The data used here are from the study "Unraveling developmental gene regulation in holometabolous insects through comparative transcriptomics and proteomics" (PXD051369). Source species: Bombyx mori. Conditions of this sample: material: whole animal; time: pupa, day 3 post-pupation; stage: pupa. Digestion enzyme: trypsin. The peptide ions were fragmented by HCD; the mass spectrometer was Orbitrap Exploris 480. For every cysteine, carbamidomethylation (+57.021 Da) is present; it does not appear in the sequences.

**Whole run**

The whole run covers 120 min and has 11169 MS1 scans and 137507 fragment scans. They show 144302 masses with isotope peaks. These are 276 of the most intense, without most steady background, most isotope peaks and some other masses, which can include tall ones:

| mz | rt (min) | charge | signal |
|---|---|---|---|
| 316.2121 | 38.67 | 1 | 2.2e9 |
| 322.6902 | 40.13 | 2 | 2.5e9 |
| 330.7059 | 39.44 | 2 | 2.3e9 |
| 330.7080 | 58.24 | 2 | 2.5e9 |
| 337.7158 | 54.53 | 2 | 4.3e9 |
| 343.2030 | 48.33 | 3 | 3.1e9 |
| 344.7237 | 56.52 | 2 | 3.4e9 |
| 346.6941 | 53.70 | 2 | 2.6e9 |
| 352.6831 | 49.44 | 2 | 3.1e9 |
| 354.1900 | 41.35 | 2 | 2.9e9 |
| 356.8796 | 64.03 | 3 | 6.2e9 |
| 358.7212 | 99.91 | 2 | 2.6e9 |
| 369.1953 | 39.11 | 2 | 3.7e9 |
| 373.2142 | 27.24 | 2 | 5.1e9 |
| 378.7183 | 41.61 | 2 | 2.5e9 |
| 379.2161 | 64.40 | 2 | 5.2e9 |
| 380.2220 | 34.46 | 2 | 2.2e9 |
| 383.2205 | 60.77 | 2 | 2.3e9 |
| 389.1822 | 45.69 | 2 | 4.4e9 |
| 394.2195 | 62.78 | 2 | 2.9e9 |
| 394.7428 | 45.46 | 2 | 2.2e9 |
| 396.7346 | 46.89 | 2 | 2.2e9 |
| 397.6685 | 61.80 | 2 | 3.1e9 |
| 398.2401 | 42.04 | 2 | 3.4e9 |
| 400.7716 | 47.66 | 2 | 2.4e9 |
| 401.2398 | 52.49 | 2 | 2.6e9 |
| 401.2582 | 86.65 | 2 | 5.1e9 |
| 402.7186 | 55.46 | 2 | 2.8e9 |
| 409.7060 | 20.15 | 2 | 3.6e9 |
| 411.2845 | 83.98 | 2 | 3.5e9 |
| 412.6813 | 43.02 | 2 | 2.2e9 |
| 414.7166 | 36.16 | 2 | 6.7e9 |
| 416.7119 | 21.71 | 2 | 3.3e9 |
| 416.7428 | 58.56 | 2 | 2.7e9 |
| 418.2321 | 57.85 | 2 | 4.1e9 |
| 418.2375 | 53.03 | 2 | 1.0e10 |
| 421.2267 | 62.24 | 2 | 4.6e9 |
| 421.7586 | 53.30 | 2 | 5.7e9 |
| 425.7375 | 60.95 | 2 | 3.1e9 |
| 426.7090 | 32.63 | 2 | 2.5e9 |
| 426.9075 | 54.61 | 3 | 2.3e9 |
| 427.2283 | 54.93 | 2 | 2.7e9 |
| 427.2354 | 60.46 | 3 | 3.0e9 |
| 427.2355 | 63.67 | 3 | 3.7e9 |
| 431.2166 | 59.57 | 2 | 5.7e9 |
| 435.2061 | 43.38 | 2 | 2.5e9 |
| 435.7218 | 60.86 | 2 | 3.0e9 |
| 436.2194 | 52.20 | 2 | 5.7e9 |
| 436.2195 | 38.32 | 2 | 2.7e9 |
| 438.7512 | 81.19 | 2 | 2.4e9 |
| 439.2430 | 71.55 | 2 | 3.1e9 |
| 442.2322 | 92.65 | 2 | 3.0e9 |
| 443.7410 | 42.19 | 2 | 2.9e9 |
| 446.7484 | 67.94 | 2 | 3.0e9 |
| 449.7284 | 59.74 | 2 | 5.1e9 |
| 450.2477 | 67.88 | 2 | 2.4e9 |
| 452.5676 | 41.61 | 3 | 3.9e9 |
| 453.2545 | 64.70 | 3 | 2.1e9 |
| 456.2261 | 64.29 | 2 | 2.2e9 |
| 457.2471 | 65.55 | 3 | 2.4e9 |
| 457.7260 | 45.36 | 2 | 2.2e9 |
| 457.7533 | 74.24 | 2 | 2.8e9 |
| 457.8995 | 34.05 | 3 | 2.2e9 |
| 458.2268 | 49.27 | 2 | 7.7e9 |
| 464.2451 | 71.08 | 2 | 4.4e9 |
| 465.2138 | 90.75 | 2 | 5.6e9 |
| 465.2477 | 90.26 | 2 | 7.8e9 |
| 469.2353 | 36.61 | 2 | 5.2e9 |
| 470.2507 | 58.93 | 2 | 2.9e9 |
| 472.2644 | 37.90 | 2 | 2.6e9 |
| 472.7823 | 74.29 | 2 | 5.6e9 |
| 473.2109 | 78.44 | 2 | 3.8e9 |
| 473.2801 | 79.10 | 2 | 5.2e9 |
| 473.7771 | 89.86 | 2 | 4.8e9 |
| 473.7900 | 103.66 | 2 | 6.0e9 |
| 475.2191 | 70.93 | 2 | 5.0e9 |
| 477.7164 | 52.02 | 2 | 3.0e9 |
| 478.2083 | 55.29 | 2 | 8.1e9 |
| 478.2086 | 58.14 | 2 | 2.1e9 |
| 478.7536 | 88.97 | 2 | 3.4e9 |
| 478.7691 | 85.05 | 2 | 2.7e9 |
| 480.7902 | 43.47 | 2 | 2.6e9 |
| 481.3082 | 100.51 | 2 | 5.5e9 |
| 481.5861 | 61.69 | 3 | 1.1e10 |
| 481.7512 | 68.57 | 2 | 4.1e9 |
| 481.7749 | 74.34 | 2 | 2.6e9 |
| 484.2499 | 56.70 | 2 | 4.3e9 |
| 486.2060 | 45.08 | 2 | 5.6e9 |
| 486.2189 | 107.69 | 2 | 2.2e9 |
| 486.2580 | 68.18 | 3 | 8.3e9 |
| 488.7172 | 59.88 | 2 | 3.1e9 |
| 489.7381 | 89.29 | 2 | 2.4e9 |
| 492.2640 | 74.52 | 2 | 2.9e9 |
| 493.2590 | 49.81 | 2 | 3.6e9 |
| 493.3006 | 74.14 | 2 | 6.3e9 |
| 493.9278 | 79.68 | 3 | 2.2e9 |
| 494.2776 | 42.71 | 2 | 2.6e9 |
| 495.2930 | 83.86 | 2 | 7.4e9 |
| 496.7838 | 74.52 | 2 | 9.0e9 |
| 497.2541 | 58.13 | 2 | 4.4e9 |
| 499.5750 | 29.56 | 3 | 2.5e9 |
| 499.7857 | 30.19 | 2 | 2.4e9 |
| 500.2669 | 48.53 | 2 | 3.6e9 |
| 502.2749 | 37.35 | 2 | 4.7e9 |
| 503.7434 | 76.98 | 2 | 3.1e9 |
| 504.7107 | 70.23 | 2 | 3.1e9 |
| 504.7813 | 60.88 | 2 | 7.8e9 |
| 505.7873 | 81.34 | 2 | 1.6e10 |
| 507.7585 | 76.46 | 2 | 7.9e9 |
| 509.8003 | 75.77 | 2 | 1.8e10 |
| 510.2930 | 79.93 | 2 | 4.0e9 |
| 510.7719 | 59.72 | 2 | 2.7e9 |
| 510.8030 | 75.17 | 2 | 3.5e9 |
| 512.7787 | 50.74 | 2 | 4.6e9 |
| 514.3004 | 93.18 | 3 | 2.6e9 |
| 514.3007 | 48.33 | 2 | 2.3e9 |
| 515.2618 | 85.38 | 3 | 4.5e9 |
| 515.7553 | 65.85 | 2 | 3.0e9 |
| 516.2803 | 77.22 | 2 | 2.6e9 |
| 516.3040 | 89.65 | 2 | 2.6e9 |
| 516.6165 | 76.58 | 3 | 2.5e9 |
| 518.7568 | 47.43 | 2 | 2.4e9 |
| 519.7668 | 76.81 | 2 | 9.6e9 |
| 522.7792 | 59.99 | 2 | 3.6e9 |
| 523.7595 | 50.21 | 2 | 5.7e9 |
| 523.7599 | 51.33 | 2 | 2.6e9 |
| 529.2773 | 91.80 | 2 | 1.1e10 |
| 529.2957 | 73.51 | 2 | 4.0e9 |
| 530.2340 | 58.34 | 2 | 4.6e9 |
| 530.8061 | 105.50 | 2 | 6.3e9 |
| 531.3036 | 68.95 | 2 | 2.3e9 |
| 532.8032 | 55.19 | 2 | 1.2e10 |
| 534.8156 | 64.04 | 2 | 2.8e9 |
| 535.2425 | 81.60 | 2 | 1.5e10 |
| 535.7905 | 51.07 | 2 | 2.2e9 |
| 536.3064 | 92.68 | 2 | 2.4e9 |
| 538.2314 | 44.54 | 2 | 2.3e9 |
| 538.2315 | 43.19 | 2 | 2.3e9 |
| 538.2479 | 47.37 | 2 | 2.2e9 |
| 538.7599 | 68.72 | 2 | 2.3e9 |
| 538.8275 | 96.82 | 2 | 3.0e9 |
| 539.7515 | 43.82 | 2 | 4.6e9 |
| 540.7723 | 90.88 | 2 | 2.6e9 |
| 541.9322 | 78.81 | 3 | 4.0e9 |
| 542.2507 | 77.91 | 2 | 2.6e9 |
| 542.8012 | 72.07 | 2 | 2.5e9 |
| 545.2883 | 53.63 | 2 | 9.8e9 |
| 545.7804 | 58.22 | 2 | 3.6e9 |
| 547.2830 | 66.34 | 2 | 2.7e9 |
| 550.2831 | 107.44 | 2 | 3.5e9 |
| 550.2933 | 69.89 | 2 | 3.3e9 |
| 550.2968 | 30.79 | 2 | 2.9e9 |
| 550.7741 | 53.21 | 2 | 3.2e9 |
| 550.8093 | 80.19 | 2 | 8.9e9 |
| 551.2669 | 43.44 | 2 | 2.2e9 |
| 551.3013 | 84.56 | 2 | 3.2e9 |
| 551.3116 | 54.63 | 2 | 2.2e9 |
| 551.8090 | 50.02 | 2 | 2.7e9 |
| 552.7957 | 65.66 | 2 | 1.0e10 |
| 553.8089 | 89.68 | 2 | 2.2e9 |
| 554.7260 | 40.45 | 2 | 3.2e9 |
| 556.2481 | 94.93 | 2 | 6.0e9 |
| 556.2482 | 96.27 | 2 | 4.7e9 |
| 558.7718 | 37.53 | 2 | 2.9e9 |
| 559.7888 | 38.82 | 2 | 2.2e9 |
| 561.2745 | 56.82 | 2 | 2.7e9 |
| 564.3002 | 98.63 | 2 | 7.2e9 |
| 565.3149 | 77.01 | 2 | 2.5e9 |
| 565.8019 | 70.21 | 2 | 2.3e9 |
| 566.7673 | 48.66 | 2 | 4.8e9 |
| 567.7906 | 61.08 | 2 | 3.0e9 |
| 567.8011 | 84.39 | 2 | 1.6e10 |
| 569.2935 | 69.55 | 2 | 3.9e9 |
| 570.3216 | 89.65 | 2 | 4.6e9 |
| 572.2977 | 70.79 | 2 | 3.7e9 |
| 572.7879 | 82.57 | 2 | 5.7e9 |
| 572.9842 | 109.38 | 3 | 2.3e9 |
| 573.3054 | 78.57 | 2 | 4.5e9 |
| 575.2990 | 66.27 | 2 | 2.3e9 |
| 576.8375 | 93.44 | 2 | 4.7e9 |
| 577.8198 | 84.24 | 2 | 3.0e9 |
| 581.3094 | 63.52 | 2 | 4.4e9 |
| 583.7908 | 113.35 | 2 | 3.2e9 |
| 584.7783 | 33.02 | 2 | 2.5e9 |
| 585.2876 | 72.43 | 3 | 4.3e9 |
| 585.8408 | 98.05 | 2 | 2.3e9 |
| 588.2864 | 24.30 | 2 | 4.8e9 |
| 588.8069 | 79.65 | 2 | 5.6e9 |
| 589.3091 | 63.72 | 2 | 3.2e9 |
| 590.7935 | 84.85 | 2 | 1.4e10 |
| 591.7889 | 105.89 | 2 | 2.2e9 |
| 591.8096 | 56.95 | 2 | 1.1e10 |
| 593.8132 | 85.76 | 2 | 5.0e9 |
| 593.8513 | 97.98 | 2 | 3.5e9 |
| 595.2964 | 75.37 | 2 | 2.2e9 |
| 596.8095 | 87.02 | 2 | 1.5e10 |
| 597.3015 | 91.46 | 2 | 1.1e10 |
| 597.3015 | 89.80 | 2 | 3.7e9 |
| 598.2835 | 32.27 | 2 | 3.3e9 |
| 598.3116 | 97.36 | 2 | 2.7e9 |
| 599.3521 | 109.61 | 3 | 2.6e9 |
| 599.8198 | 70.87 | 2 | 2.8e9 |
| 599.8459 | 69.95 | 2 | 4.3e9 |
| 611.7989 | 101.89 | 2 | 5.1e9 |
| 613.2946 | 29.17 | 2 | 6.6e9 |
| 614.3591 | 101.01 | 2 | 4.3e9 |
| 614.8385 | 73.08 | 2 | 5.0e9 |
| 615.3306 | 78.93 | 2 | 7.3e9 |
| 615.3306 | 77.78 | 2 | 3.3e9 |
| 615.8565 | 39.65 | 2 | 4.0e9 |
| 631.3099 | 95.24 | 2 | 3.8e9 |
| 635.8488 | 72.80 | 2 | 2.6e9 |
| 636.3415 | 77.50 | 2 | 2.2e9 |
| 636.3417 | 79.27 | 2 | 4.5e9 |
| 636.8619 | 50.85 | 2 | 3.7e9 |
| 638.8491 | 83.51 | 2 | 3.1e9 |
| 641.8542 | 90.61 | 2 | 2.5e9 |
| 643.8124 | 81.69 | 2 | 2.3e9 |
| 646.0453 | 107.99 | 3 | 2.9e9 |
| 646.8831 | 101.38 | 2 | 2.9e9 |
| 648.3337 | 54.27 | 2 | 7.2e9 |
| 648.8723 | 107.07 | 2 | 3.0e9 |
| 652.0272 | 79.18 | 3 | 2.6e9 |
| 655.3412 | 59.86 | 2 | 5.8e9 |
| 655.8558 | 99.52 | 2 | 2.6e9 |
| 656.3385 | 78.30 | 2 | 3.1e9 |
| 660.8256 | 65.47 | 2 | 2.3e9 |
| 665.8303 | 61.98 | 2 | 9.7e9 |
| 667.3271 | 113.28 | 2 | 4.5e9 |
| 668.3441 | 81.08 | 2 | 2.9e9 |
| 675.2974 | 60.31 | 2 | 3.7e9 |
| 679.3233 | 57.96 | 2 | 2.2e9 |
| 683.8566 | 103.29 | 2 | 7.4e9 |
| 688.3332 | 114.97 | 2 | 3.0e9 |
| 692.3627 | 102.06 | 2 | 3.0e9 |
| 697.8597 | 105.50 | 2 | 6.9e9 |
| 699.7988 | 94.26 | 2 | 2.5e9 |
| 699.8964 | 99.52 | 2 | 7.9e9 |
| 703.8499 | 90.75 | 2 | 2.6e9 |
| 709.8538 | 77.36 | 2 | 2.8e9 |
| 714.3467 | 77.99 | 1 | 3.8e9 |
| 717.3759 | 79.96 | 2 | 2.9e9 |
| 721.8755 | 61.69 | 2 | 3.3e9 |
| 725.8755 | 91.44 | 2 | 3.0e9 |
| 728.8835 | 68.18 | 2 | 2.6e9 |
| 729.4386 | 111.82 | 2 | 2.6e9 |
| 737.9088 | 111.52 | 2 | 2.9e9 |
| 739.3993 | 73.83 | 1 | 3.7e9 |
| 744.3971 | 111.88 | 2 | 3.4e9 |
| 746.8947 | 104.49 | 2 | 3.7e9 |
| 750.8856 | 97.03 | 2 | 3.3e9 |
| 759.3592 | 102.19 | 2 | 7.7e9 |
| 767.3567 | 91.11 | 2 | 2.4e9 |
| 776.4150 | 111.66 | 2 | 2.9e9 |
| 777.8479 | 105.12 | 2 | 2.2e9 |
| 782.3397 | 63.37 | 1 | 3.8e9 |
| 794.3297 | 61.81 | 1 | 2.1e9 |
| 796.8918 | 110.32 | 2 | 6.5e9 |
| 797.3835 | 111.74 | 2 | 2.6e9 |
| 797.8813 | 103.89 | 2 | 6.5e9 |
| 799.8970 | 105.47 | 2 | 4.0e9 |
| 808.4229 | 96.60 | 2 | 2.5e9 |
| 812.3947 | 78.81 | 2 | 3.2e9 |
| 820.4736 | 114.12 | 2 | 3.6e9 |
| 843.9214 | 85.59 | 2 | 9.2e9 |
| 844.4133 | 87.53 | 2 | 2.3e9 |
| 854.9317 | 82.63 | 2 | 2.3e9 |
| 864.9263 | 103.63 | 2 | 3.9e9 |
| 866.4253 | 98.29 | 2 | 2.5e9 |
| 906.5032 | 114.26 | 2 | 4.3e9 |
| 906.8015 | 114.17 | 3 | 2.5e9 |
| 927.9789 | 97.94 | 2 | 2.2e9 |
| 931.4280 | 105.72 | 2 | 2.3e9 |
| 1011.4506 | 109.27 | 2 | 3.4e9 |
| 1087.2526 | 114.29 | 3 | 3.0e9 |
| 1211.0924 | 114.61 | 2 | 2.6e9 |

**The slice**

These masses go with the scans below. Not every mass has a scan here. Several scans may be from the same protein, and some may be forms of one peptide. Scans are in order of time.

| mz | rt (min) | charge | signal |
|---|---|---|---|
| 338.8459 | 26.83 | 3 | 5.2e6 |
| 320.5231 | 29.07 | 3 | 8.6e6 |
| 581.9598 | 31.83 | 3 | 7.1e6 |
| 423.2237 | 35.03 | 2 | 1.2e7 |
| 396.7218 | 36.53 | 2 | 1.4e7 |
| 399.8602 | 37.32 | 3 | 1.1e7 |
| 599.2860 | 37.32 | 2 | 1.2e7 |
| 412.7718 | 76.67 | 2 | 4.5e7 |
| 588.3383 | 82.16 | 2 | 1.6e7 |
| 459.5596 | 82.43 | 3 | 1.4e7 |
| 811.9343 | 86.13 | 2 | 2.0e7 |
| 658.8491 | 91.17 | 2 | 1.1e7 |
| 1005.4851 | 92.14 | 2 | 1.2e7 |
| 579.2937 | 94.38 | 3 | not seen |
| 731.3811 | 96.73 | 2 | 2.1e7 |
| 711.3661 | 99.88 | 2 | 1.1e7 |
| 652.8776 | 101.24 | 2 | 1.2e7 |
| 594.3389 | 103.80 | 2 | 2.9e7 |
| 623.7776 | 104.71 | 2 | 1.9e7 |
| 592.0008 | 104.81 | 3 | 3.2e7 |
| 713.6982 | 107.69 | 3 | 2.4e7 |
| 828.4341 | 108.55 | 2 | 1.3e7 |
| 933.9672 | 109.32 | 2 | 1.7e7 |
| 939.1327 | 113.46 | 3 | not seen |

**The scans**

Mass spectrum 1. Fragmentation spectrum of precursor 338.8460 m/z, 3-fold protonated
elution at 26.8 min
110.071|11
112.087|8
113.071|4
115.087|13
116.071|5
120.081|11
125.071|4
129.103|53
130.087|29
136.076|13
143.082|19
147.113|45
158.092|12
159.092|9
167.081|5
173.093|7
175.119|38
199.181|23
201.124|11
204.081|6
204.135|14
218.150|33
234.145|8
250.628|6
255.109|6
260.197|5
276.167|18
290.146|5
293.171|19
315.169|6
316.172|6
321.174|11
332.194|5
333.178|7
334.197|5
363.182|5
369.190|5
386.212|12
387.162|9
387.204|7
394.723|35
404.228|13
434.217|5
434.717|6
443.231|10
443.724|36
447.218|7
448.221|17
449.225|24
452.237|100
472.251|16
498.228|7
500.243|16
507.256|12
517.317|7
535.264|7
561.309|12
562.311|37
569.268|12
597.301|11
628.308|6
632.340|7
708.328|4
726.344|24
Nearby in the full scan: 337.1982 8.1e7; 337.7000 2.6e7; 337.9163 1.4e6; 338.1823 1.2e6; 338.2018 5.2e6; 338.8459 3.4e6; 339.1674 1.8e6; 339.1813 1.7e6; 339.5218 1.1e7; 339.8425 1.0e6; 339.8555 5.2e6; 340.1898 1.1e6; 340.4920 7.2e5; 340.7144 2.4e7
Candidate: AERPDIDAK - 0.90
Source protein: Dynein heavy chain, cytoplasmic (A0A8R2M4E9)
Matched peaks:
y(1)-H2O	129.103
y(1)	147.113
y(2)	218.150
y(1)-NH3	130.087
y(8)²⁺	472.251
b(5)	569.268
y(2)-NH3	201.124
Imm-R-NH3	112.087
y(3)	333.178
a(2)	173.093
y(3)-H2O	315.169
b(8)²⁺	434.717

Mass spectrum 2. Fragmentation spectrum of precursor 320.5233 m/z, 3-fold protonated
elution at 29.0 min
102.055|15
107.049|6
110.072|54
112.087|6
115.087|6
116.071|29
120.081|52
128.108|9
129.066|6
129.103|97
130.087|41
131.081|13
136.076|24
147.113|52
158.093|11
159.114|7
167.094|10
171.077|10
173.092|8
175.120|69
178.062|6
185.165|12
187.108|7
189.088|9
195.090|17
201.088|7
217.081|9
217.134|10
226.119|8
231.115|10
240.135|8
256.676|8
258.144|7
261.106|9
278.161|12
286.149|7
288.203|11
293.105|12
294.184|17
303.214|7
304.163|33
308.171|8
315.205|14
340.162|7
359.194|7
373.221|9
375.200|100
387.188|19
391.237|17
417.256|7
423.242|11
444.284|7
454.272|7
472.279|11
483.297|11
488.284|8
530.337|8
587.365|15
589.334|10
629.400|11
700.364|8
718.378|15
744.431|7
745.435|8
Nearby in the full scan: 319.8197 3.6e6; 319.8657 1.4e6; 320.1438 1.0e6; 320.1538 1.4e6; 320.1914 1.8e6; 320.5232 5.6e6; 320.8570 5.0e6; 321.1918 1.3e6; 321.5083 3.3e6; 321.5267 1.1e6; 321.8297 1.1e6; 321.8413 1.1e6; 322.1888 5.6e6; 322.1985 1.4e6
Candidate: IKETLAER - 0.99
Source protein: Dynein heavy chain, cytoplasmic (A0A8R2M4E9)
Matched peaks:
y(3)	375.200
y(1)	175.120
y(2)	304.163
y(6)	718.378
Imm-E	102.055
b(4)	472.279
y(1)-NH3	158.093
y(5)	589.334
y(4)	488.284
y(6)-H2O	700.364
b(4)-H2O	454.272
a(4)	444.284
y(2)-H2O	286.149
internal KET	359.194
Imm-R-NH3	112.087

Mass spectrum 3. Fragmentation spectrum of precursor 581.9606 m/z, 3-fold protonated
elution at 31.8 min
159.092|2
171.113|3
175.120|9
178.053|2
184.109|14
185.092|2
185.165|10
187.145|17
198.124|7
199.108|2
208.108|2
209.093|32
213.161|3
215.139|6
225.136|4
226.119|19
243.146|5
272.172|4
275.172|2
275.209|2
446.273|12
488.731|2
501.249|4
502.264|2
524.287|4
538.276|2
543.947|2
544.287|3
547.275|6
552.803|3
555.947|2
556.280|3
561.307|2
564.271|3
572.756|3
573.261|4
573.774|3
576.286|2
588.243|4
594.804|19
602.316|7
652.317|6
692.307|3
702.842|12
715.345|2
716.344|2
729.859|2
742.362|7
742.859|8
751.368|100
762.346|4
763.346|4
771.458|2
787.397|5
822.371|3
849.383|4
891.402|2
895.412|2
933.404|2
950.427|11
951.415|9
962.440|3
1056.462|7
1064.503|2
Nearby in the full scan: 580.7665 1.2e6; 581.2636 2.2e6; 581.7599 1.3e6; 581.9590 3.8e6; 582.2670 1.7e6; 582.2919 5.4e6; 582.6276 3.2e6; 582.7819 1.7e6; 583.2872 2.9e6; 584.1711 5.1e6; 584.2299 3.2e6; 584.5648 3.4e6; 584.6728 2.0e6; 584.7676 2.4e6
Candidate: NKPTDGSTRPEDALSR - 0.99
Source protein: Dynein heavy chain, cytoplasmic (A0A8R2M4E9)
Matched peaks:
y(14)²⁺	751.368
y(11)²⁺	594.804
b(2)-NH3	226.119
y(13)²⁺	702.842
y(4)	446.273
y(1)	175.120
y(14)-NH3²⁺	742.859
y(14)-H2O²⁺	742.362
y(12)²⁺	652.317
b(2)	243.146
y(7)	787.397
y(14)³⁺	501.249
b(2)-H2O	225.136
b(5)	556.280
internal PT-CO	171.113
internal PT	199.108
precursor-NH3³⁺	576.286
y(15)³⁺	543.947
Likely interfering peptide: TTAQADAEAMR (2+, m/z 582.77): y(6) 692.307, y(7) 763.346, y(8) 891.402, y(9) 962.440

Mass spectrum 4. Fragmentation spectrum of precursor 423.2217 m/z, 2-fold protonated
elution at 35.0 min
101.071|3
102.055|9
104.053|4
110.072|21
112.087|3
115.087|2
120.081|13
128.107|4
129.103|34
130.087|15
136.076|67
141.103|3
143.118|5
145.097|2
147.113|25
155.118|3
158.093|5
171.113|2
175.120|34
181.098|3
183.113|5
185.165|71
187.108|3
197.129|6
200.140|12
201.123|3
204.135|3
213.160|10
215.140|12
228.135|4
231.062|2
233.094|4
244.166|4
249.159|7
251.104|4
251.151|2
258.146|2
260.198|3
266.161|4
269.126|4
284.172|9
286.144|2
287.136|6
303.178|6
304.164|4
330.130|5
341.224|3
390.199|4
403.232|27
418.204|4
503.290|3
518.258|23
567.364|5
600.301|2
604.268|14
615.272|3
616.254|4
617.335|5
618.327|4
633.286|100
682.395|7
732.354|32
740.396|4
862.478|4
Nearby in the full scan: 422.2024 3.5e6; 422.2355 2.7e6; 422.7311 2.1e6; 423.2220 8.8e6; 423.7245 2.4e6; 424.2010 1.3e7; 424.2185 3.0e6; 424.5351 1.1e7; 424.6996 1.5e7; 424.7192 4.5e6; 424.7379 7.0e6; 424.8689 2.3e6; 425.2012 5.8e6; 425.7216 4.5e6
Candidate: LVDDVER - 0.99
Source protein: Dynein heavy chain, cytoplasmic (A0A8R2M4E9)
Matched peaks:
y(5)	633.286
a(2)	185.165
y(1)	175.120
y(6)	732.354
y(3)	403.232
y(4)	518.258
b(2)	213.160
Imm-E	102.055
y(2)-NH3	287.136
internal VDD	330.130
y(1)-NH3	158.093
y(5)-NH3	616.254
y(2)	304.164
Imm-R-NH3	112.087
y(5)-H2O	615.272
internal DD	231.062

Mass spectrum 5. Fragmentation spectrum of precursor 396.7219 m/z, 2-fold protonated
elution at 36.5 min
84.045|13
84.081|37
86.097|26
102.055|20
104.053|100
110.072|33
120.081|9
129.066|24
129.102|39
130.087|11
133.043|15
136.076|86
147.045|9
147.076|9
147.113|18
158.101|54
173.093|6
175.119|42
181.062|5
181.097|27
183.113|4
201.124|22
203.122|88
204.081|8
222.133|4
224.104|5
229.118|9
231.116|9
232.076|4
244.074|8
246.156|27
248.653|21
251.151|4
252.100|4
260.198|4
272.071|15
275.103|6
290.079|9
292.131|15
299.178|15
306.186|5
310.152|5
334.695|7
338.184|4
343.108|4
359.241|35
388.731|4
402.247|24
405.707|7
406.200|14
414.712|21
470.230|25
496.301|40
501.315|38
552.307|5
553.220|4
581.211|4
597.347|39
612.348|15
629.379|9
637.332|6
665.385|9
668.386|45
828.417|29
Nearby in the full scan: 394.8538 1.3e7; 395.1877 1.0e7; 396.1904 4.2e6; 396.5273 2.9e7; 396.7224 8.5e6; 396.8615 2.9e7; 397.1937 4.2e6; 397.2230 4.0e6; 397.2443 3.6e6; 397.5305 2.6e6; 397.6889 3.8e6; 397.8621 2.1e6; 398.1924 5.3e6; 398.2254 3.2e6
Candidate: YQVGVAR - 0.99
Source protein: Dynein heavy chain, cytoplasmic (A0A8R2M4E9)
Matched peaks:
Imm-Y	136.076
y(1)	175.119
y(5)	501.315
y(2)	246.156
y(4)	402.247
b(2)	292.131
y(6)-NH3	612.348
Imm-Q-NH3	84.045
y(6)	629.379
b(2)-NH3	275.103
Likely interfering peptide: MVECATHLAR (3+, m/z 396.53): b(2) 231.116, y(3) 359.241, y(4) 496.301, y(5) 597.347, y(6) 668.386, y(7) 828.417

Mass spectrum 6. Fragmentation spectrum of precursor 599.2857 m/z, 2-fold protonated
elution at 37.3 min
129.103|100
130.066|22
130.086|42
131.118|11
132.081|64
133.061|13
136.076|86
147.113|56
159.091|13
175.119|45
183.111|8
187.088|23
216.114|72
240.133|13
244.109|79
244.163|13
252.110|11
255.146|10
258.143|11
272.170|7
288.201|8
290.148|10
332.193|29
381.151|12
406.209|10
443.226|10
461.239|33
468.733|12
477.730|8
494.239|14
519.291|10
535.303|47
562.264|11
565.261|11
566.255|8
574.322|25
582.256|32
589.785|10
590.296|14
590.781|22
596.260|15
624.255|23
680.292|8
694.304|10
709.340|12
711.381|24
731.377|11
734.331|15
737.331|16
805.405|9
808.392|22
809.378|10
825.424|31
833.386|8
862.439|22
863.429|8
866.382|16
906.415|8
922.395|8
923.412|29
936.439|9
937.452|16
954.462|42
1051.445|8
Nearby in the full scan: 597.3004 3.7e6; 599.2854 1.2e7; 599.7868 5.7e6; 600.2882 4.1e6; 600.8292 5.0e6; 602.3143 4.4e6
Candidate: GWENHIEGQK - 0.99
Source protein: Dynein heavy chain, cytoplasmic (A0A8R2M4E9)
Matched peaks:
y(1)-H2O	129.103
b(2)	244.109
a(2)	216.114
y(1)	147.113
y(1)-NH3	130.086
y(8)	954.462
y(4)	461.239
y(7)	825.424
b(8)	923.412
y(3)	332.193
y(5)	574.322
y(6)	711.381
b(5)	624.255
y(7)-NH3	808.392
b(7)	866.382
b(6)	737.331
a(5)	596.260
internal ENHI	494.239
Imm-W	159.091
internal ENH	381.151
y(8)-H2O²⁺	468.733
a(6)	709.340
y(9)-NH3²⁺	562.264
internal NH	252.110
y(2)-NH3	258.143
y(4)-H2O	443.226

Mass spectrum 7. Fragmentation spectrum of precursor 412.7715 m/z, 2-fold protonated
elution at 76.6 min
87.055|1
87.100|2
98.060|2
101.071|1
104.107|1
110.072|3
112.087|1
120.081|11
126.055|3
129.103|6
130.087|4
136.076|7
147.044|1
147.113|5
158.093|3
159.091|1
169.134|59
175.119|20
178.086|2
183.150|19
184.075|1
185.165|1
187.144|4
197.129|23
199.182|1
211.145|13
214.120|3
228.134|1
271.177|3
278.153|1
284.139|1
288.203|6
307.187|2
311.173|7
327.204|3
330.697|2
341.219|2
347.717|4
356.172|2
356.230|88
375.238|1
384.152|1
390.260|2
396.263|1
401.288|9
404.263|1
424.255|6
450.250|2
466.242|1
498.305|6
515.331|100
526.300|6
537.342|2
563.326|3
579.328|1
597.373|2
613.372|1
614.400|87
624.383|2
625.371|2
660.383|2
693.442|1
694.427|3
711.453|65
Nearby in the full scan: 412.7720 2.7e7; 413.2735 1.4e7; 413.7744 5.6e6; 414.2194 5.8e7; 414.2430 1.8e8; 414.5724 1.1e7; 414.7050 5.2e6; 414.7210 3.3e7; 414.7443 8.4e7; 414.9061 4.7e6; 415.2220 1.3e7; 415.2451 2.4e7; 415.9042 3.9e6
Candidate: LPVNLLR - 0.99
Source protein: Dynein heavy chain, cytoplasmic (A0A8R2M4E9)
Matched peaks:
y(4)	515.331
y(6)²⁺	356.230
y(5)	614.400
y(6)	711.453
internal PV-CO	169.134
internal PV	197.129
y(1)	175.119
a(2)	183.150
b(2)	211.145
y(3)	401.288
internal PVN	311.173
y(4)-NH3	498.305
y(2)	288.203
b(4)	424.255
y(6)-NH3²⁺	347.717
internal VN	214.120
y(6)-NH3	694.427
y(2)-NH3	271.177
y(1)-NH3	158.093
internal VNL	327.204
internal NLL	341.219
y(5)-NH3	597.373
b(5)	537.342
internal NL	228.134
Imm-N	87.055
a(4)	396.263
Imm-R-NH3	112.087
precursor-NH3²⁺	404.263

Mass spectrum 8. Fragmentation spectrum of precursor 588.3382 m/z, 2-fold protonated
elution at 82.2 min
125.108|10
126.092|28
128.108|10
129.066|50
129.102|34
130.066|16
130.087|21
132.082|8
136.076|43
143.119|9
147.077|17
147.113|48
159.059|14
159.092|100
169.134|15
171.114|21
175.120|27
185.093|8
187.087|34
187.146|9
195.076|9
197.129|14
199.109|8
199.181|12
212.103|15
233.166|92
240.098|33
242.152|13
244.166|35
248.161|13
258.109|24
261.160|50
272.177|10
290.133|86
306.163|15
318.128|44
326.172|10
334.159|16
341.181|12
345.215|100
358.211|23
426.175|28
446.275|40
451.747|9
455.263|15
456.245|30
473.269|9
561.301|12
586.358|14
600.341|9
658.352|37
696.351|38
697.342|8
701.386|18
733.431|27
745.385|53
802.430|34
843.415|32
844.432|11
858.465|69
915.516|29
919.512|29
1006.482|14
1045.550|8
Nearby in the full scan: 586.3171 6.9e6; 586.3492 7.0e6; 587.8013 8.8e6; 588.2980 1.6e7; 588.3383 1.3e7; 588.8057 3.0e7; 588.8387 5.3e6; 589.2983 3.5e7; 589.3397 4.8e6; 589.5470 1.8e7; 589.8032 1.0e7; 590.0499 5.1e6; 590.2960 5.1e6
Candidate: LFLTTEINPK - 0.99
Source protein: Dynein heavy chain, cytoplasmic (A0A8R2M4E9)
Matched peaks:
a(2)	233.166
b(2)	261.160
y(1)	147.113
y(2)	244.166
y(1)-H2O	129.102
y(7)	802.430
y(8)	915.516
y(3)	358.211
y(1)-NH3	130.087
y(6)	701.386
y(3)-NH3	341.181
y(5)	600.341
y(9)-NH3	1045.550

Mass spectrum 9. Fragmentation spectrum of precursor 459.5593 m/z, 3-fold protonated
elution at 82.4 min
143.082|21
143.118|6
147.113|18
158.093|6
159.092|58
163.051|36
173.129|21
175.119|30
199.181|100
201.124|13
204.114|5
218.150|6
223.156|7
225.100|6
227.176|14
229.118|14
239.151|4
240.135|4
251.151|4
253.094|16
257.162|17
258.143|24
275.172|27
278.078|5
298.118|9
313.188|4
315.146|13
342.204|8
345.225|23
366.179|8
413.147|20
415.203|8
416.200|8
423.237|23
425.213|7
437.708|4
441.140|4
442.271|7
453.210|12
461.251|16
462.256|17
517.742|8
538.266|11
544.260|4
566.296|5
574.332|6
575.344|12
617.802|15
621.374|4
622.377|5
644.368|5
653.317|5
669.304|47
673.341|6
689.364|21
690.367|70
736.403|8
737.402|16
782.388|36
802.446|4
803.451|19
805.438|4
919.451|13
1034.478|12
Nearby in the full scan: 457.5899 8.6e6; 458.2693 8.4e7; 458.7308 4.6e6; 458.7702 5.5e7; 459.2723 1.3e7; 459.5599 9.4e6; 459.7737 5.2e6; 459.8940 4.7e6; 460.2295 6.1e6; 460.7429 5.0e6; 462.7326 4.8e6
Candidate: AASLDHIMDFTR - 0.99
Source protein: Dynein heavy chain, cytoplasmic (A0A8R2M4E9)
Matched peaks:
y(5)	669.304
y(6)	782.388
y(1)	175.119
y(3)	423.237
b(2)	143.082
y(10)²⁺	617.802
y(7)	919.451
internal SLDH	453.210
y(8)	1034.478
y(4)	538.266
internal LDH	366.179
y(8)²⁺	517.742
y(1)-NH3	158.093
y(11)²⁺	653.317

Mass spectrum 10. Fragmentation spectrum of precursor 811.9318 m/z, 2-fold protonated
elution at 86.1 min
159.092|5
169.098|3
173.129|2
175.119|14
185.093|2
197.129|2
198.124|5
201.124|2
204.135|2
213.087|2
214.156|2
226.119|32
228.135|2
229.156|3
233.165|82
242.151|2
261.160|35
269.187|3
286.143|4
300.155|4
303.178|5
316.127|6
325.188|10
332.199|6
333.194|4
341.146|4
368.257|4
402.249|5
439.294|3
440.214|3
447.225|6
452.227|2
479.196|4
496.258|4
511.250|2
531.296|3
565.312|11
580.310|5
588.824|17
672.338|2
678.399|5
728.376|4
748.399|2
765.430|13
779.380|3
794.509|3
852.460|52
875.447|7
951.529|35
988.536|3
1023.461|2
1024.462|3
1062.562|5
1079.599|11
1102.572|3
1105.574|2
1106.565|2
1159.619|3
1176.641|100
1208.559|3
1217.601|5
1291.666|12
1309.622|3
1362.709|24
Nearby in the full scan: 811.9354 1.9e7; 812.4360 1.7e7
Candidate: FIADPQVSSLYVQR - 0.99
Source protein: Dynein heavy chain, cytoplasmic (A0A8R2M4E9)
Matched peaks:
y(10)	1176.641
a(2)	233.165
y(7)	852.460
y(8)	951.529
b(2)	261.160
internal PQ	226.119
y(12)	1362.709
y(10)²⁺	588.824
y(1)	175.119
y(6)	765.430
y(11)	1291.666
y(9)	1079.599
y(4)	565.312
internal PQV	325.188
b(4)	447.225
b(3)	332.199
internal PQ-CO	198.124
y(10)-NH3²⁺	580.310
y(3)	402.249
y(2)	303.178
y(5)	678.399
y(9)-NH3	1062.562
internal DPQ	341.146
internal IAD	300.155
y(10)-NH3	1159.619
internal DPQV	440.214
y(9)-H2O²⁺	531.296
internal SL-CO	173.129
y(6)-NH3	748.399
internal QV	228.135
internal SL	201.124
internal DP-CO	185.093
internal DP	213.087
b(6)	672.338

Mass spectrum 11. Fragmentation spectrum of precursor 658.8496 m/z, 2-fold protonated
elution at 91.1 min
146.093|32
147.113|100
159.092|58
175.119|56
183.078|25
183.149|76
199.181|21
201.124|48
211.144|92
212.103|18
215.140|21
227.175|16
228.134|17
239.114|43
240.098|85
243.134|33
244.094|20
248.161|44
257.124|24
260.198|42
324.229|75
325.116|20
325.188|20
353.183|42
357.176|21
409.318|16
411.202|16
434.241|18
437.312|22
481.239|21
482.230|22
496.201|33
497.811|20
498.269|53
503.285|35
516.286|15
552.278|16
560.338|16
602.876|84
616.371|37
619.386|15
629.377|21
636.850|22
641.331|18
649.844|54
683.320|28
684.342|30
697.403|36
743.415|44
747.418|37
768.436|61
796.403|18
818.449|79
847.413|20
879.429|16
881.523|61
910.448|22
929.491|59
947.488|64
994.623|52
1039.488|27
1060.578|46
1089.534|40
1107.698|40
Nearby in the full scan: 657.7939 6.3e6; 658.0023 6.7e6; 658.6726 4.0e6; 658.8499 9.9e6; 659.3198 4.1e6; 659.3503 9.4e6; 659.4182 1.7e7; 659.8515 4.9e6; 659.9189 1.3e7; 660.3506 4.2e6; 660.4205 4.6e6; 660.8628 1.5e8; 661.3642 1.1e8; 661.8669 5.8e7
Candidate: QQLEAMLNELK - 0.99
Source protein: Dynein heavy chain, cytoplasmic (A0A8R2M4E9)
Matched peaks:
y(1)	147.113
b(2)-NH3	240.098
y(7)	818.449
y(8)	947.488
y(8)-H2O	929.491
precursor-H2O²⁺	649.844
y(9)	1060.578
b(2)-H2O	239.114
y(2)	260.198
b(3)-NH3	353.183
y(6)	747.418
y(5)	616.371
y(4)	503.285
b(6)-H2O	683.320
b(9)-H2O	1039.488
b(2)	257.124
b(4)-NH3	482.230
b(8)-H2O	910.448
internal LNE	357.176
b(4)-H2O	481.239
b(7)-H2O	796.403
b(5)-H2O	552.278
Likely interfering peptide: LPLLLAHALTQK (2+, m/z 659.42): b(2) 211.144, b(3) 324.229, b(4) 437.312, y(5) 560.338, y(6) 697.403, y(7) 768.436, y(8) 881.523, y(10) 1107.698

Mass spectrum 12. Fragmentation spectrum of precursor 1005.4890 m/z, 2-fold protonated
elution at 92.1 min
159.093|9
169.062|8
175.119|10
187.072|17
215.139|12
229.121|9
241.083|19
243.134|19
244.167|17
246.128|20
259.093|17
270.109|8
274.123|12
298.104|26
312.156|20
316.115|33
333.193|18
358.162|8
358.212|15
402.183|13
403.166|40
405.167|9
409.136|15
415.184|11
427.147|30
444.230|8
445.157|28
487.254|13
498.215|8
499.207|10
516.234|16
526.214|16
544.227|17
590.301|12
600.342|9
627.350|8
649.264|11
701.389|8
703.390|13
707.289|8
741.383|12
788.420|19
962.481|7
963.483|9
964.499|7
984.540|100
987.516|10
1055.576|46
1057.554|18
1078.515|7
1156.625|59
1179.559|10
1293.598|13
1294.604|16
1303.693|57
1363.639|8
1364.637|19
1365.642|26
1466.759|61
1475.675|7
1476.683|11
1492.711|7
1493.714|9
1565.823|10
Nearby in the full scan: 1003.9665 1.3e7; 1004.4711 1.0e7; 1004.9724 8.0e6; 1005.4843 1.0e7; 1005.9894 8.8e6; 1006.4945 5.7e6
Candidate: EGEEVYFTAPVSTIENPK - 0.99
Source protein: Dynein heavy chain, cytoplasmic (A0A8R2M4E9)
Matched peaks:
y(9)	984.540
y(13)	1466.759
y(11)	1156.625
y(12)	1303.693
y(10)	1055.576
b(3)	316.115
b(4)-H2O	427.147
b(4)	445.157
b(3)-H2O	298.104
internal EE-H2O	241.083
y(7)	788.420
internal IE	243.134
b(2)	187.072
internal EE	259.093
y(2)	244.167
b(5)	544.227
a(5)	516.234
b(5)-H2O	526.214
y(3)	358.212
y(4)	487.254
internal TI	215.139
internal GEEV	415.184
y(14)	1565.823
y(5)	600.342
internal EV	229.121
y(6)	701.389
b(6)	707.289
b(2)-H2O	169.062
internal EEV	358.162

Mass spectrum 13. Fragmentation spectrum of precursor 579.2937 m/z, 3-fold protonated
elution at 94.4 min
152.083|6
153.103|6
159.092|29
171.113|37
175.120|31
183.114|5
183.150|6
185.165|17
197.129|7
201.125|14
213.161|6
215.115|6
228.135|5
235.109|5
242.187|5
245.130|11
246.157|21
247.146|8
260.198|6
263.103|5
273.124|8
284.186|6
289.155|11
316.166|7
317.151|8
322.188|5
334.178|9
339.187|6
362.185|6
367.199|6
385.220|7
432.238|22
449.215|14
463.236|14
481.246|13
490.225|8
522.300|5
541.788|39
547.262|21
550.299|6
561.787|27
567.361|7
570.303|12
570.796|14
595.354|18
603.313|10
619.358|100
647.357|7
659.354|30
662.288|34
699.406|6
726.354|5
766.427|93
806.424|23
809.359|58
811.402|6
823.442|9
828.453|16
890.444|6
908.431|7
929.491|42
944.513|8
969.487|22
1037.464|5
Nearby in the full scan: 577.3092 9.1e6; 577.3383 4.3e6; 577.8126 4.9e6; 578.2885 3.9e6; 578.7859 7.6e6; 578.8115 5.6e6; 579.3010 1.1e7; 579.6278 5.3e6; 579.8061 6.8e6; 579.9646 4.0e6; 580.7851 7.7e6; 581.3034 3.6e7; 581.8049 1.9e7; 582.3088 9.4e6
Candidate: LKLDTQEVFDDWAR - 0.99
Source protein: Dynein heavy chain, cytoplasmic (A0A8R2M4E9)
Matched peaks:
y(6)	809.359
y(5)	662.288
y(1)	175.120
Imm-W	159.092
y(3)	432.238
y(4)	547.262
y(2)	246.157
b(7)	828.453
y(7)	908.431
b(6)	699.406
y(8)	1037.464
b(2)	242.187

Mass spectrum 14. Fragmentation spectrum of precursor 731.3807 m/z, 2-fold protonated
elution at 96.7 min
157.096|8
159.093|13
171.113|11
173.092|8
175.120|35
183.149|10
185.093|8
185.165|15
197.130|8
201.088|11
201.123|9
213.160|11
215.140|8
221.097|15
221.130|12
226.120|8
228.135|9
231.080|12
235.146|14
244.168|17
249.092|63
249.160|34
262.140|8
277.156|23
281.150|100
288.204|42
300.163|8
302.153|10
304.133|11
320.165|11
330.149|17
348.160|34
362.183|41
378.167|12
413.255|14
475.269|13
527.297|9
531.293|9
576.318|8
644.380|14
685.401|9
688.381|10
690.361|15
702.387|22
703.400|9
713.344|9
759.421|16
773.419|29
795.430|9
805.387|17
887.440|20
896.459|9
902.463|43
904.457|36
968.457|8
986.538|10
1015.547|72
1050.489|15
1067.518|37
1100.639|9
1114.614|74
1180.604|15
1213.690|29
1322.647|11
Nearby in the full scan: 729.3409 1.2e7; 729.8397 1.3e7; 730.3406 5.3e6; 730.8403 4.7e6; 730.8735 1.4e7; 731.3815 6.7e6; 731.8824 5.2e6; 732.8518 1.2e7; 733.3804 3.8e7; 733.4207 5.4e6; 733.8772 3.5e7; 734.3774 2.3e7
Candidate: M[Oxidation]TVVLEELQDLR - 0.90
Source protein: Dynein heavy chain, cytoplasmic (A0A8R2M4E9)
Matched peaks:
y(9)	1114.614
y(8)	1015.547
b(2)	249.092
y(7)	902.463
y(2)	288.204
y(1)	175.120
b(3)	348.160
y(10)	1213.690
y(6)	773.419
b(3)-H2O	330.149
a(2)	221.097
y(5)	644.380
b(2)-H2O	231.080
a(3)	320.165
y(4)	531.293
b(2)-CH4SO	185.093

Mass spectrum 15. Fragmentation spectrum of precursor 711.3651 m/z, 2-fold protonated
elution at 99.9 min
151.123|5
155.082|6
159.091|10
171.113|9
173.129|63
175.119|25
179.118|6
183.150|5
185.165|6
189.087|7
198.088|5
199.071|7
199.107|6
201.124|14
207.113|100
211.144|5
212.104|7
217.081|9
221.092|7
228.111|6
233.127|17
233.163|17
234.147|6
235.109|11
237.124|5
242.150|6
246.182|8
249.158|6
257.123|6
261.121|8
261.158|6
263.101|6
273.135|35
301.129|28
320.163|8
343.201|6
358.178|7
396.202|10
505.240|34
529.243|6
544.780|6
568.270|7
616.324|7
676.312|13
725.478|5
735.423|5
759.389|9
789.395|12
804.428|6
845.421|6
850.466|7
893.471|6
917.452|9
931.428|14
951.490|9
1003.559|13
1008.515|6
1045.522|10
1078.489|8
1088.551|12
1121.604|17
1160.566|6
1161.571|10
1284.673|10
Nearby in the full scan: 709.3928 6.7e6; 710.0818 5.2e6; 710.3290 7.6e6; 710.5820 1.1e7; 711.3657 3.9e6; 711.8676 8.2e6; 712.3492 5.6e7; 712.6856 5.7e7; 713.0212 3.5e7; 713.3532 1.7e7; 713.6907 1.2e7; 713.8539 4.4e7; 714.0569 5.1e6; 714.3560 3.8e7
Candidate: HYLDFIQQMVK - 0.99
Source protein: Dynein heavy chain, cytoplasmic (A0A8R2M4E9)
Matched peaks:
a(2)	273.135
b(2)	301.129
y(9)	1121.604
b(5)	676.312
b(6)	789.395
b(3)-H2O	396.202
b(8)	1045.522
y(10)	1284.673
b(7)	917.452
y(2)	246.182
y(8)	1008.515
b(4)	529.243

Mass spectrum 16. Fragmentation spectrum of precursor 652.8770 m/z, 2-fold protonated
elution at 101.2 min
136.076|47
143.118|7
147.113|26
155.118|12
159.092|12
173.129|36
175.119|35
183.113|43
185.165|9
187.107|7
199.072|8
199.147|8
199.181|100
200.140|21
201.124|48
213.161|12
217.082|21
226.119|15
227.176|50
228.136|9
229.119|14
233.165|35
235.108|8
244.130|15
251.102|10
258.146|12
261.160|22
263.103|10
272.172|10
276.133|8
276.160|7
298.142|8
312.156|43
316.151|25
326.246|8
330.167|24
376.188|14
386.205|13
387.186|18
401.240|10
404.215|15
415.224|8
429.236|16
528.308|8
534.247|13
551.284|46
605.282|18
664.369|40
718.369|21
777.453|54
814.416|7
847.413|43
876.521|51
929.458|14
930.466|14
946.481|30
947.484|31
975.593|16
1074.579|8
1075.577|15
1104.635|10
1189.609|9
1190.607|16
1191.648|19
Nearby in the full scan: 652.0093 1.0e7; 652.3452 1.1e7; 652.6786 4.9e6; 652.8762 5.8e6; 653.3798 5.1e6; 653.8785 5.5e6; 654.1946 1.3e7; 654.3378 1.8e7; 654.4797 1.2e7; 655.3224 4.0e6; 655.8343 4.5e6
Candidate: LSEVVLLFQEK - 0.99
Source protein: Dynein heavy chain, cytoplasmic (A0A8R2M4E9)
Matched peaks:
y(6)	777.453
y(7)	876.521
b(2)	201.124
y(4)	551.284
b(2)-H2O	183.113
b(3)-H2O	312.156
y(5)	664.369
a(2)	173.129
internal LF-CO	233.165
y(1)	147.113
internal SEV	316.151
b(3)	330.167
internal LF	261.160
internal SE	217.082
y(3)-NH3	387.186
y(8)	975.593
b(4)	429.236
y(3)	404.215
internal EV	229.119
y(3)-H2O	386.205
internal VL	213.161
y(2)-H2O	258.146
a(4)	401.240
y(9)	1104.635
internal VL-CO	185.165
internal VV	199.147
internal SE-H2O	199.072
internal SEV-H2O	298.142
internal VLL	326.246
internal FQ	276.133
b(5)	528.308
y(2)	276.160
Likely interfering peptide: LILFDYDKVELANMNR (3+, m/z 652.01): y(1) 175.119, b(2) 227.176, y(4) 534.247, y(5) 605.282, y(6) 718.369, y(7) 847.413, y(8) 946.481, y(9) 1074.579, y(10) 1189.609

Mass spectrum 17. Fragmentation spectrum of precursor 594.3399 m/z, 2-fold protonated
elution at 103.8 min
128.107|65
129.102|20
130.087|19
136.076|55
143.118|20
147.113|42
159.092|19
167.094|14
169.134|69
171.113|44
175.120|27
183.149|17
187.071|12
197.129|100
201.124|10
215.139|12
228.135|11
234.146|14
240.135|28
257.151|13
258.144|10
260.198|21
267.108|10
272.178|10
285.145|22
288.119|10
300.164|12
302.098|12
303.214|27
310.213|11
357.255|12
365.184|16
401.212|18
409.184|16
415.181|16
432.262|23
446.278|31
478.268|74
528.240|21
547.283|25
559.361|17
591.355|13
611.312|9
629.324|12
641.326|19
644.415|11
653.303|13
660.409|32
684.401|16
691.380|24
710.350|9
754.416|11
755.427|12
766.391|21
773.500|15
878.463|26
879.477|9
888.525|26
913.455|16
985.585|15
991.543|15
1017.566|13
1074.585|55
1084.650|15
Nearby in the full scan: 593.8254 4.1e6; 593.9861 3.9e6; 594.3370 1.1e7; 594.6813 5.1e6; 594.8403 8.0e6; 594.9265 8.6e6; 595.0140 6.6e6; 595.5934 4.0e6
Candidate: LGEDITLWIK - 0.99
Source protein: Dynein heavy chain, cytoplasmic (A0A8R2M4E9)
Matched peaks:
y(9)	1074.585
b(2)	171.113
y(1)	147.113
y(5)	660.409
y(3)	446.278
y(7)	888.525
y(2)	260.198
a(2)	143.118
y(1)-H2O	129.102
y(1)-NH3	130.087
Imm-W	159.092
y(4)	559.361
b(4)	415.181
y(6)	773.500
y(8)	1017.566
internal GED	302.098

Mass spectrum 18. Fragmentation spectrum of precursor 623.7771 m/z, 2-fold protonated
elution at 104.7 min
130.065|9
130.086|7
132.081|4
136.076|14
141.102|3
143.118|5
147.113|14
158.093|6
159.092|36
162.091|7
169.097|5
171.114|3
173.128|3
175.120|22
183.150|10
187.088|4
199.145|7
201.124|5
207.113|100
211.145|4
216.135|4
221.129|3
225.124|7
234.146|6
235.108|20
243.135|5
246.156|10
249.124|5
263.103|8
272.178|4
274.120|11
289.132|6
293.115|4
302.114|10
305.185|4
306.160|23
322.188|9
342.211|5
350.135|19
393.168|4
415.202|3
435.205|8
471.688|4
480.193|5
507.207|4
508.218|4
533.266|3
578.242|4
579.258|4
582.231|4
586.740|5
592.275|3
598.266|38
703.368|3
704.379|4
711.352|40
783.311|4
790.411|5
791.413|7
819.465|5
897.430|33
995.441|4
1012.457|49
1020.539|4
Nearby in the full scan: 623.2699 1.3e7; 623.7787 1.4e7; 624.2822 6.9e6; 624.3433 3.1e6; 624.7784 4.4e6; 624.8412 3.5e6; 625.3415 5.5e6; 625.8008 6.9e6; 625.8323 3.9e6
Candidate: SFDWLYEMR - 0.90
Source protein: Dynein heavy chain, cytoplasmic (A0A8R2M4E9)
Matched peaks:
a(2)	207.113
y(7)	1012.457
y(5)	711.352
y(4)	598.266
Imm-W	159.092
y(6)	897.430
y(2)	306.160
y(1)	175.120
b(2)	235.108
b(3)	350.135
Imm-Y	136.076
internal DW-CO	274.120
internal DW	302.114
internal FD	263.103
y(3)	435.205
y(2)-NH3	289.132
y(1)-NH3	158.093
internal YE	293.115
internal WLYE	592.275

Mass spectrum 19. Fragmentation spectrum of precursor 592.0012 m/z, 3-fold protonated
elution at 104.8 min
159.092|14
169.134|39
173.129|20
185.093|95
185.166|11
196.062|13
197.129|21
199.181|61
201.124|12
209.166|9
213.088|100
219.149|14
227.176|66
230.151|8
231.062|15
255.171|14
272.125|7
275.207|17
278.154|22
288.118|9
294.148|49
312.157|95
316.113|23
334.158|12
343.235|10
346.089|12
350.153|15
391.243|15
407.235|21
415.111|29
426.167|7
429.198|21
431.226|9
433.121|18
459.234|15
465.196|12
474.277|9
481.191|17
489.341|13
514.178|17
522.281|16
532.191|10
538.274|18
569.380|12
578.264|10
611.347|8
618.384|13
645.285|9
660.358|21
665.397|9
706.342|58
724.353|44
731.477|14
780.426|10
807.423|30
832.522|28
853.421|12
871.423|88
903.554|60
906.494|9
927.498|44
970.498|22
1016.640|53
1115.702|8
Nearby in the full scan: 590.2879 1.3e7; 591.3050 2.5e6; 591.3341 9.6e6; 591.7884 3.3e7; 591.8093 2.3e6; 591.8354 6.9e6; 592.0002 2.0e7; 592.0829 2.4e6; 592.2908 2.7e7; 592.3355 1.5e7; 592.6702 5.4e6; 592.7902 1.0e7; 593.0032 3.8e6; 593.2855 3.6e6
Candidate: ILDDDSVIATLETLKK - 0.99
Source protein: Dynein heavy chain, cytoplasmic (A0A8R2M4E9)
Matched peaks:
b(2)	227.176
a(2)	199.181
y(8)	903.554
y(9)	1016.640
y(7)	832.522
internal DDDS	433.121
y(2)	275.207
y(5)	618.384
y(4)	489.341
internal DDD	346.089
internal TLK	343.235
b(2)-H2O	209.166
y(10)	1115.702
Likely interfering peptide: DPVFWMIM[Oxidation]K (2+, m/z 591.79): b(2) 213.088, y(2) 294.148, b(3) 312.157, y(3) 407.235, y(4) 538.274, y(5) 724.353, y(6) 871.423, y(7) 970.498

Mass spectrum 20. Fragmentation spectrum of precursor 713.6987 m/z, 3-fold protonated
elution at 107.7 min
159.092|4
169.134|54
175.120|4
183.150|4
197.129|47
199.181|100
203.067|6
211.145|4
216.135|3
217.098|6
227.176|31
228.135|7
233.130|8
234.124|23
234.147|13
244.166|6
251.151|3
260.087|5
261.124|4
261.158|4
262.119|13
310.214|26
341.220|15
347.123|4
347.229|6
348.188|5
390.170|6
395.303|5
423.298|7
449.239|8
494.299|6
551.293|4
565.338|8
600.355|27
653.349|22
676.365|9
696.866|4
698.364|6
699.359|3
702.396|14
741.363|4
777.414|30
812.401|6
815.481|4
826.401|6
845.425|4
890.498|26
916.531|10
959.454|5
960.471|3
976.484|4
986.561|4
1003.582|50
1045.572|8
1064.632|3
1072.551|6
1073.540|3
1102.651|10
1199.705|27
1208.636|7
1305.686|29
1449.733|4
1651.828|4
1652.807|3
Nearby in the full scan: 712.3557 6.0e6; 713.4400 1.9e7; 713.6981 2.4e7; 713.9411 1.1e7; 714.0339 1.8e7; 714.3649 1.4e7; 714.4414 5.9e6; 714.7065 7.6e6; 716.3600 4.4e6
Candidate: LINFSDGSPYETLHAFISK - 0.99
Source protein: Dynein heavy chain, cytoplasmic (A0A8R2M4E9)
Matched peaks:
a(2)	199.181
b(2)	227.176
y(11)	1305.686
y(11)²⁺	653.349
b(3)	341.220
y(6)	702.396
y(2)	234.147
y(8)	916.531
y(5)	565.338
y(9)	1045.572
y(10)	1208.636
y(4)	494.299
internal PYE	390.170
y(3)	347.229
y(15)²⁺	826.401
internal SDG	260.087
y(12)²⁺	696.866
internal PYETLH	741.363
y(7)	815.481
y(13)	1449.733
internal SDGS	347.123
y(2)-H2O	216.135
Likely interfering peptide: LIPVLLTNLTSNK (2+, m/z 713.44): y(2) 261.158, y(3) 348.188, b(4) 423.298, y(4) 449.239, y(6) 676.365, y(7) 777.414, y(8) 890.498, y(9) 1003.582, y(10) 1102.651, y(11) 1199.705

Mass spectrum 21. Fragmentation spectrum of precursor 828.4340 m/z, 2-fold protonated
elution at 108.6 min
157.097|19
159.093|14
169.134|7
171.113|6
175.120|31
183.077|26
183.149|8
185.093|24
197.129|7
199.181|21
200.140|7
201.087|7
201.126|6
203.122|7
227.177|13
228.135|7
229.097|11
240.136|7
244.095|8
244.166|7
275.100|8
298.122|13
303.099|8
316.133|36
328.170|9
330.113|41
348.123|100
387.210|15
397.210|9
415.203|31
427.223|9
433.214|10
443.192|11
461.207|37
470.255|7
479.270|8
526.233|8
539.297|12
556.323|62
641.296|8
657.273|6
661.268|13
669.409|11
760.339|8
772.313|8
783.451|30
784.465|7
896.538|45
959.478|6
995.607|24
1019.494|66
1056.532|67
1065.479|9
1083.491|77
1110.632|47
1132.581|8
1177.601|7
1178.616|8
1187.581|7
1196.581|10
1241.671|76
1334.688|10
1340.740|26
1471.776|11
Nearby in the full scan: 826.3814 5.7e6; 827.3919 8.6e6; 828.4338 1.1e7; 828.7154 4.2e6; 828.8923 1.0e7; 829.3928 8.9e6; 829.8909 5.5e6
Candidate: SPMVMDVLNIPGVQR - 0.99
Source protein: Dynein heavy chain, cytoplasmic (A0A8R2M4E9)
Matched peaks:
y(11)	1241.671
y(5)	556.323
y(10)	1110.632
y(8)	896.538
b(3)	316.133
b(4)	415.203
y(1)	175.120
y(7)	783.451
y(12)	1340.740
b(2)	185.093
y(9)	995.607
a(2)	157.097
a(4)	387.210
b(6)	661.268
b(3)-H2O	298.122
y(5)-NH3	539.297
y(13)	1471.776
y(6)	669.409
internal PMV	328.170
b(7)	760.339
internal LN-CO	200.140
internal LN	228.135

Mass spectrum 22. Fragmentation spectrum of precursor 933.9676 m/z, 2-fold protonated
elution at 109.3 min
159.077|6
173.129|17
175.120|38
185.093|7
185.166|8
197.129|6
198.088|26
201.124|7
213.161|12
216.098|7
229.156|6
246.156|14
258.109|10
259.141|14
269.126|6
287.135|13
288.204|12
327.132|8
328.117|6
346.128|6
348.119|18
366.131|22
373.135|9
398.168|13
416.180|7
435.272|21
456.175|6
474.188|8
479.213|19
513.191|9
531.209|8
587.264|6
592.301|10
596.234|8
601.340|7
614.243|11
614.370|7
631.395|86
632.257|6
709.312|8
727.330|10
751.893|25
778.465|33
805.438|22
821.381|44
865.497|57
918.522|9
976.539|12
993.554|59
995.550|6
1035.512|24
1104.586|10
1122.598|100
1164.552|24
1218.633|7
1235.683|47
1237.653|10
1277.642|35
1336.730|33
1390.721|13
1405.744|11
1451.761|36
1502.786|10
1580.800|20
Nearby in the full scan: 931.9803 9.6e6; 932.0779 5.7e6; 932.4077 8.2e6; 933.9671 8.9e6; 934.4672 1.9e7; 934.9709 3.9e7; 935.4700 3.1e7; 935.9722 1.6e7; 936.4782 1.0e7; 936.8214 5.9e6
Candidate: GTGAEDTLEQSFPVFLR - 0.99
Source protein: Dynein heavy chain, cytoplasmic (A0A8R2M4E9)
Matched peaks:
y(9)	1122.598
y(5)	631.395
y(8)	993.554
y(7)	865.497
y(10)	1235.683
y(1)	175.120
y(12)	1451.761
y(11)	1336.730
y(6)	778.465
b(3)-H2O	198.088
y(3)	435.272
y(13)	1580.800
a(4)	259.141
b(4)	287.135
b(5)-H2O	398.168
y(2)	288.204
b(7)-H2O	614.243
internal EQ	258.109
b(8)-H2O	727.330
y(9)-H2O	1104.586
b(6)-H2O	513.191
internal GAED	373.135
b(6)	531.209
b(3)	216.098
y(5)-NH3	614.370
b(5)	416.180
internal EDT-H2O	328.117
internal PV	197.129
b(2)	159.077
internal EDT	346.128
b(4)-H2O	269.126
b(7)	632.257

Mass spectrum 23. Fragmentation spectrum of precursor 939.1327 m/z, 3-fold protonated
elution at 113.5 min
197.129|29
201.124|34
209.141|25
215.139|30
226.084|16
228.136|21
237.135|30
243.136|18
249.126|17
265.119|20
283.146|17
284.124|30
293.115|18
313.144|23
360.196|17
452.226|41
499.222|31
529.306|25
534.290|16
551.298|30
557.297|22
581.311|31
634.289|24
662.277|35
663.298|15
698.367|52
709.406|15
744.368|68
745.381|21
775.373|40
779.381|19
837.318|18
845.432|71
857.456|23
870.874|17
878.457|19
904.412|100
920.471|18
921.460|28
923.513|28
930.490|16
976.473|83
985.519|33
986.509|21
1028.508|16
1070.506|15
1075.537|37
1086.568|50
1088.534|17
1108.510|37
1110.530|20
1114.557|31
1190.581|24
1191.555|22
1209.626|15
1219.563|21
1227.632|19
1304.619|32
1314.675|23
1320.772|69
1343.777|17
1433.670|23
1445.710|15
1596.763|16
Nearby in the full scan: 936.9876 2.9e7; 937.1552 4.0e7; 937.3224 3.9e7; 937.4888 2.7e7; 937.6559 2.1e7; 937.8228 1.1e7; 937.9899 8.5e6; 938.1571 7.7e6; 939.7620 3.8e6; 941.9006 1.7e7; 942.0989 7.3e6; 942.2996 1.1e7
Candidate: HVPVIYVDYPGEMSLEQIYGTFTR isolated at M+1 - 0.99
Source protein: Dynein heavy chain, cytoplasmic (A0A8R2M4E9)
Matched peaks:
y(6)	744.368
b(9)	1086.568
y(8)	985.519
y(5)	581.311
y(9)	1114.557
b(2)	237.135
internal PGE	284.124
b(8)	923.513
a(2)	209.141
y(7)	857.456
y(11)	1314.675
y(20)²⁺	1191.555
y(10)	1227.632
y(13)-NH3²⁺	779.381
y(12)	1445.710
y(10)-H2O	1209.626
b(6)	709.406

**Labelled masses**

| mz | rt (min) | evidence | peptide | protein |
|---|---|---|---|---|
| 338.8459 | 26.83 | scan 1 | AERPDIDAK | Dynein heavy chain, cytoplasmic (A0A8R2M4E9) |
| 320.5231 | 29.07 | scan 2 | IKETLAER | Dynein heavy chain, cytoplasmic (A0A8R2M4E9) |
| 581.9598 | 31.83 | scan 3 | NKPTDGSTRPEDALSR | Dynein heavy chain, cytoplasmic (A0A8R2M4E9) |
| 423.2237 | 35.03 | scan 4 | LVDDVER | Dynein heavy chain, cytoplasmic (A0A8R2M4E9) |
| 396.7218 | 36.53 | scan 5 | YQVGVAR | Dynein heavy chain, cytoplasmic (A0A8R2M4E9) |
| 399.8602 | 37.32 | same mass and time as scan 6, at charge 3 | GWENHIEGQK | Dynein heavy chain, cytoplasmic (A0A8R2M4E9) |
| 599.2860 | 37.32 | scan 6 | GWENHIEGQK | Dynein heavy chain, cytoplasmic (A0A8R2M4E9) |
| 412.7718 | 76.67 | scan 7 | LPVNLLR | Dynein heavy chain, cytoplasmic (A0A8R2M4E9) |
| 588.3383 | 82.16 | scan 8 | LFLTTEINPK | Dynein heavy chain, cytoplasmic (A0A8R2M4E9) |
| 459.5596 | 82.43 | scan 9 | AASLDHIMDFTR | Dynein heavy chain, cytoplasmic (A0A8R2M4E9) |
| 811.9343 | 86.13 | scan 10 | FIADPQVSSLYVQR | Dynein heavy chain, cytoplasmic (A0A8R2M4E9) |
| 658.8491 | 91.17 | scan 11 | QQLEAMLNELK | Dynein heavy chain, cytoplasmic (A0A8R2M4E9) |
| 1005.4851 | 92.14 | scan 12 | EGEEVYFTAPVSTIENPK | Dynein heavy chain, cytoplasmic (A0A8R2M4E9) |
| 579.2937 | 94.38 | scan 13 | LKLDTQEVFDDWAR | Dynein heavy chain, cytoplasmic (A0A8R2M4E9) |
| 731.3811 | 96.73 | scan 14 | M[Oxidation]TVVLEELQDLR | Dynein heavy chain, cytoplasmic (A0A8R2M4E9) |
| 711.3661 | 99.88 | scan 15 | HYLDFIQQMVK | Dynein heavy chain, cytoplasmic (A0A8R2M4E9) |
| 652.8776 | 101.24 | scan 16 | LSEVVLLFQEK | Dynein heavy chain, cytoplasmic (A0A8R2M4E9) |
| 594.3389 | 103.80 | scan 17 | LGEDITLWIK | Dynein heavy chain, cytoplasmic (A0A8R2M4E9) |
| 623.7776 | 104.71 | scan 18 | SFDWLYEMR | Dynein heavy chain, cytoplasmic (A0A8R2M4E9) |
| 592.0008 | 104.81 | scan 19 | ILDDDSVIATLETLKK | Dynein heavy chain, cytoplasmic (A0A8R2M4E9) |
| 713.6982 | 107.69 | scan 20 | LINFSDGSPYETLHAFISK | Dynein heavy chain, cytoplasmic (A0A8R2M4E9) |
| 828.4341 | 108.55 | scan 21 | SPMVMDVLNIPGVQR | Dynein heavy chain, cytoplasmic (A0A8R2M4E9) |
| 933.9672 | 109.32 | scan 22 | GTGAEDTLEQSFPVFLR | Dynein heavy chain, cytoplasmic (A0A8R2M4E9) |
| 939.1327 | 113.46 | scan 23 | HVPVIYVDYPGEMSLEQIYGTFTR isolated at M+1 | Dynein heavy chain, cytoplasmic (A0A8R2M4E9) |

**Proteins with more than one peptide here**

- Scans 1, 2, 3, 4, 5, 6, 7, 8, 9, 10, 11, 12, 13, 14, 15, 16, 17, 18, 19, 20, 21, 22 and 23: 23 peptides of Dynein heavy chain, cytoplasmic (A0A8R2M4E9). These scans cover residues 63-76, 136-154, 667-676, 686-699, 840-850, 1008-1014, 1073-1082, 1265-1280, 1319-1330, 1361-1371, 1585-1599, 1680-1697, 1830-1838, 2104-2111, 2456-2467, 2747-2770, 2854-2860, 3192-3202, 3737-3745, 3778-3793, 3911-3927 and 4142-4158 of its 4673 residues.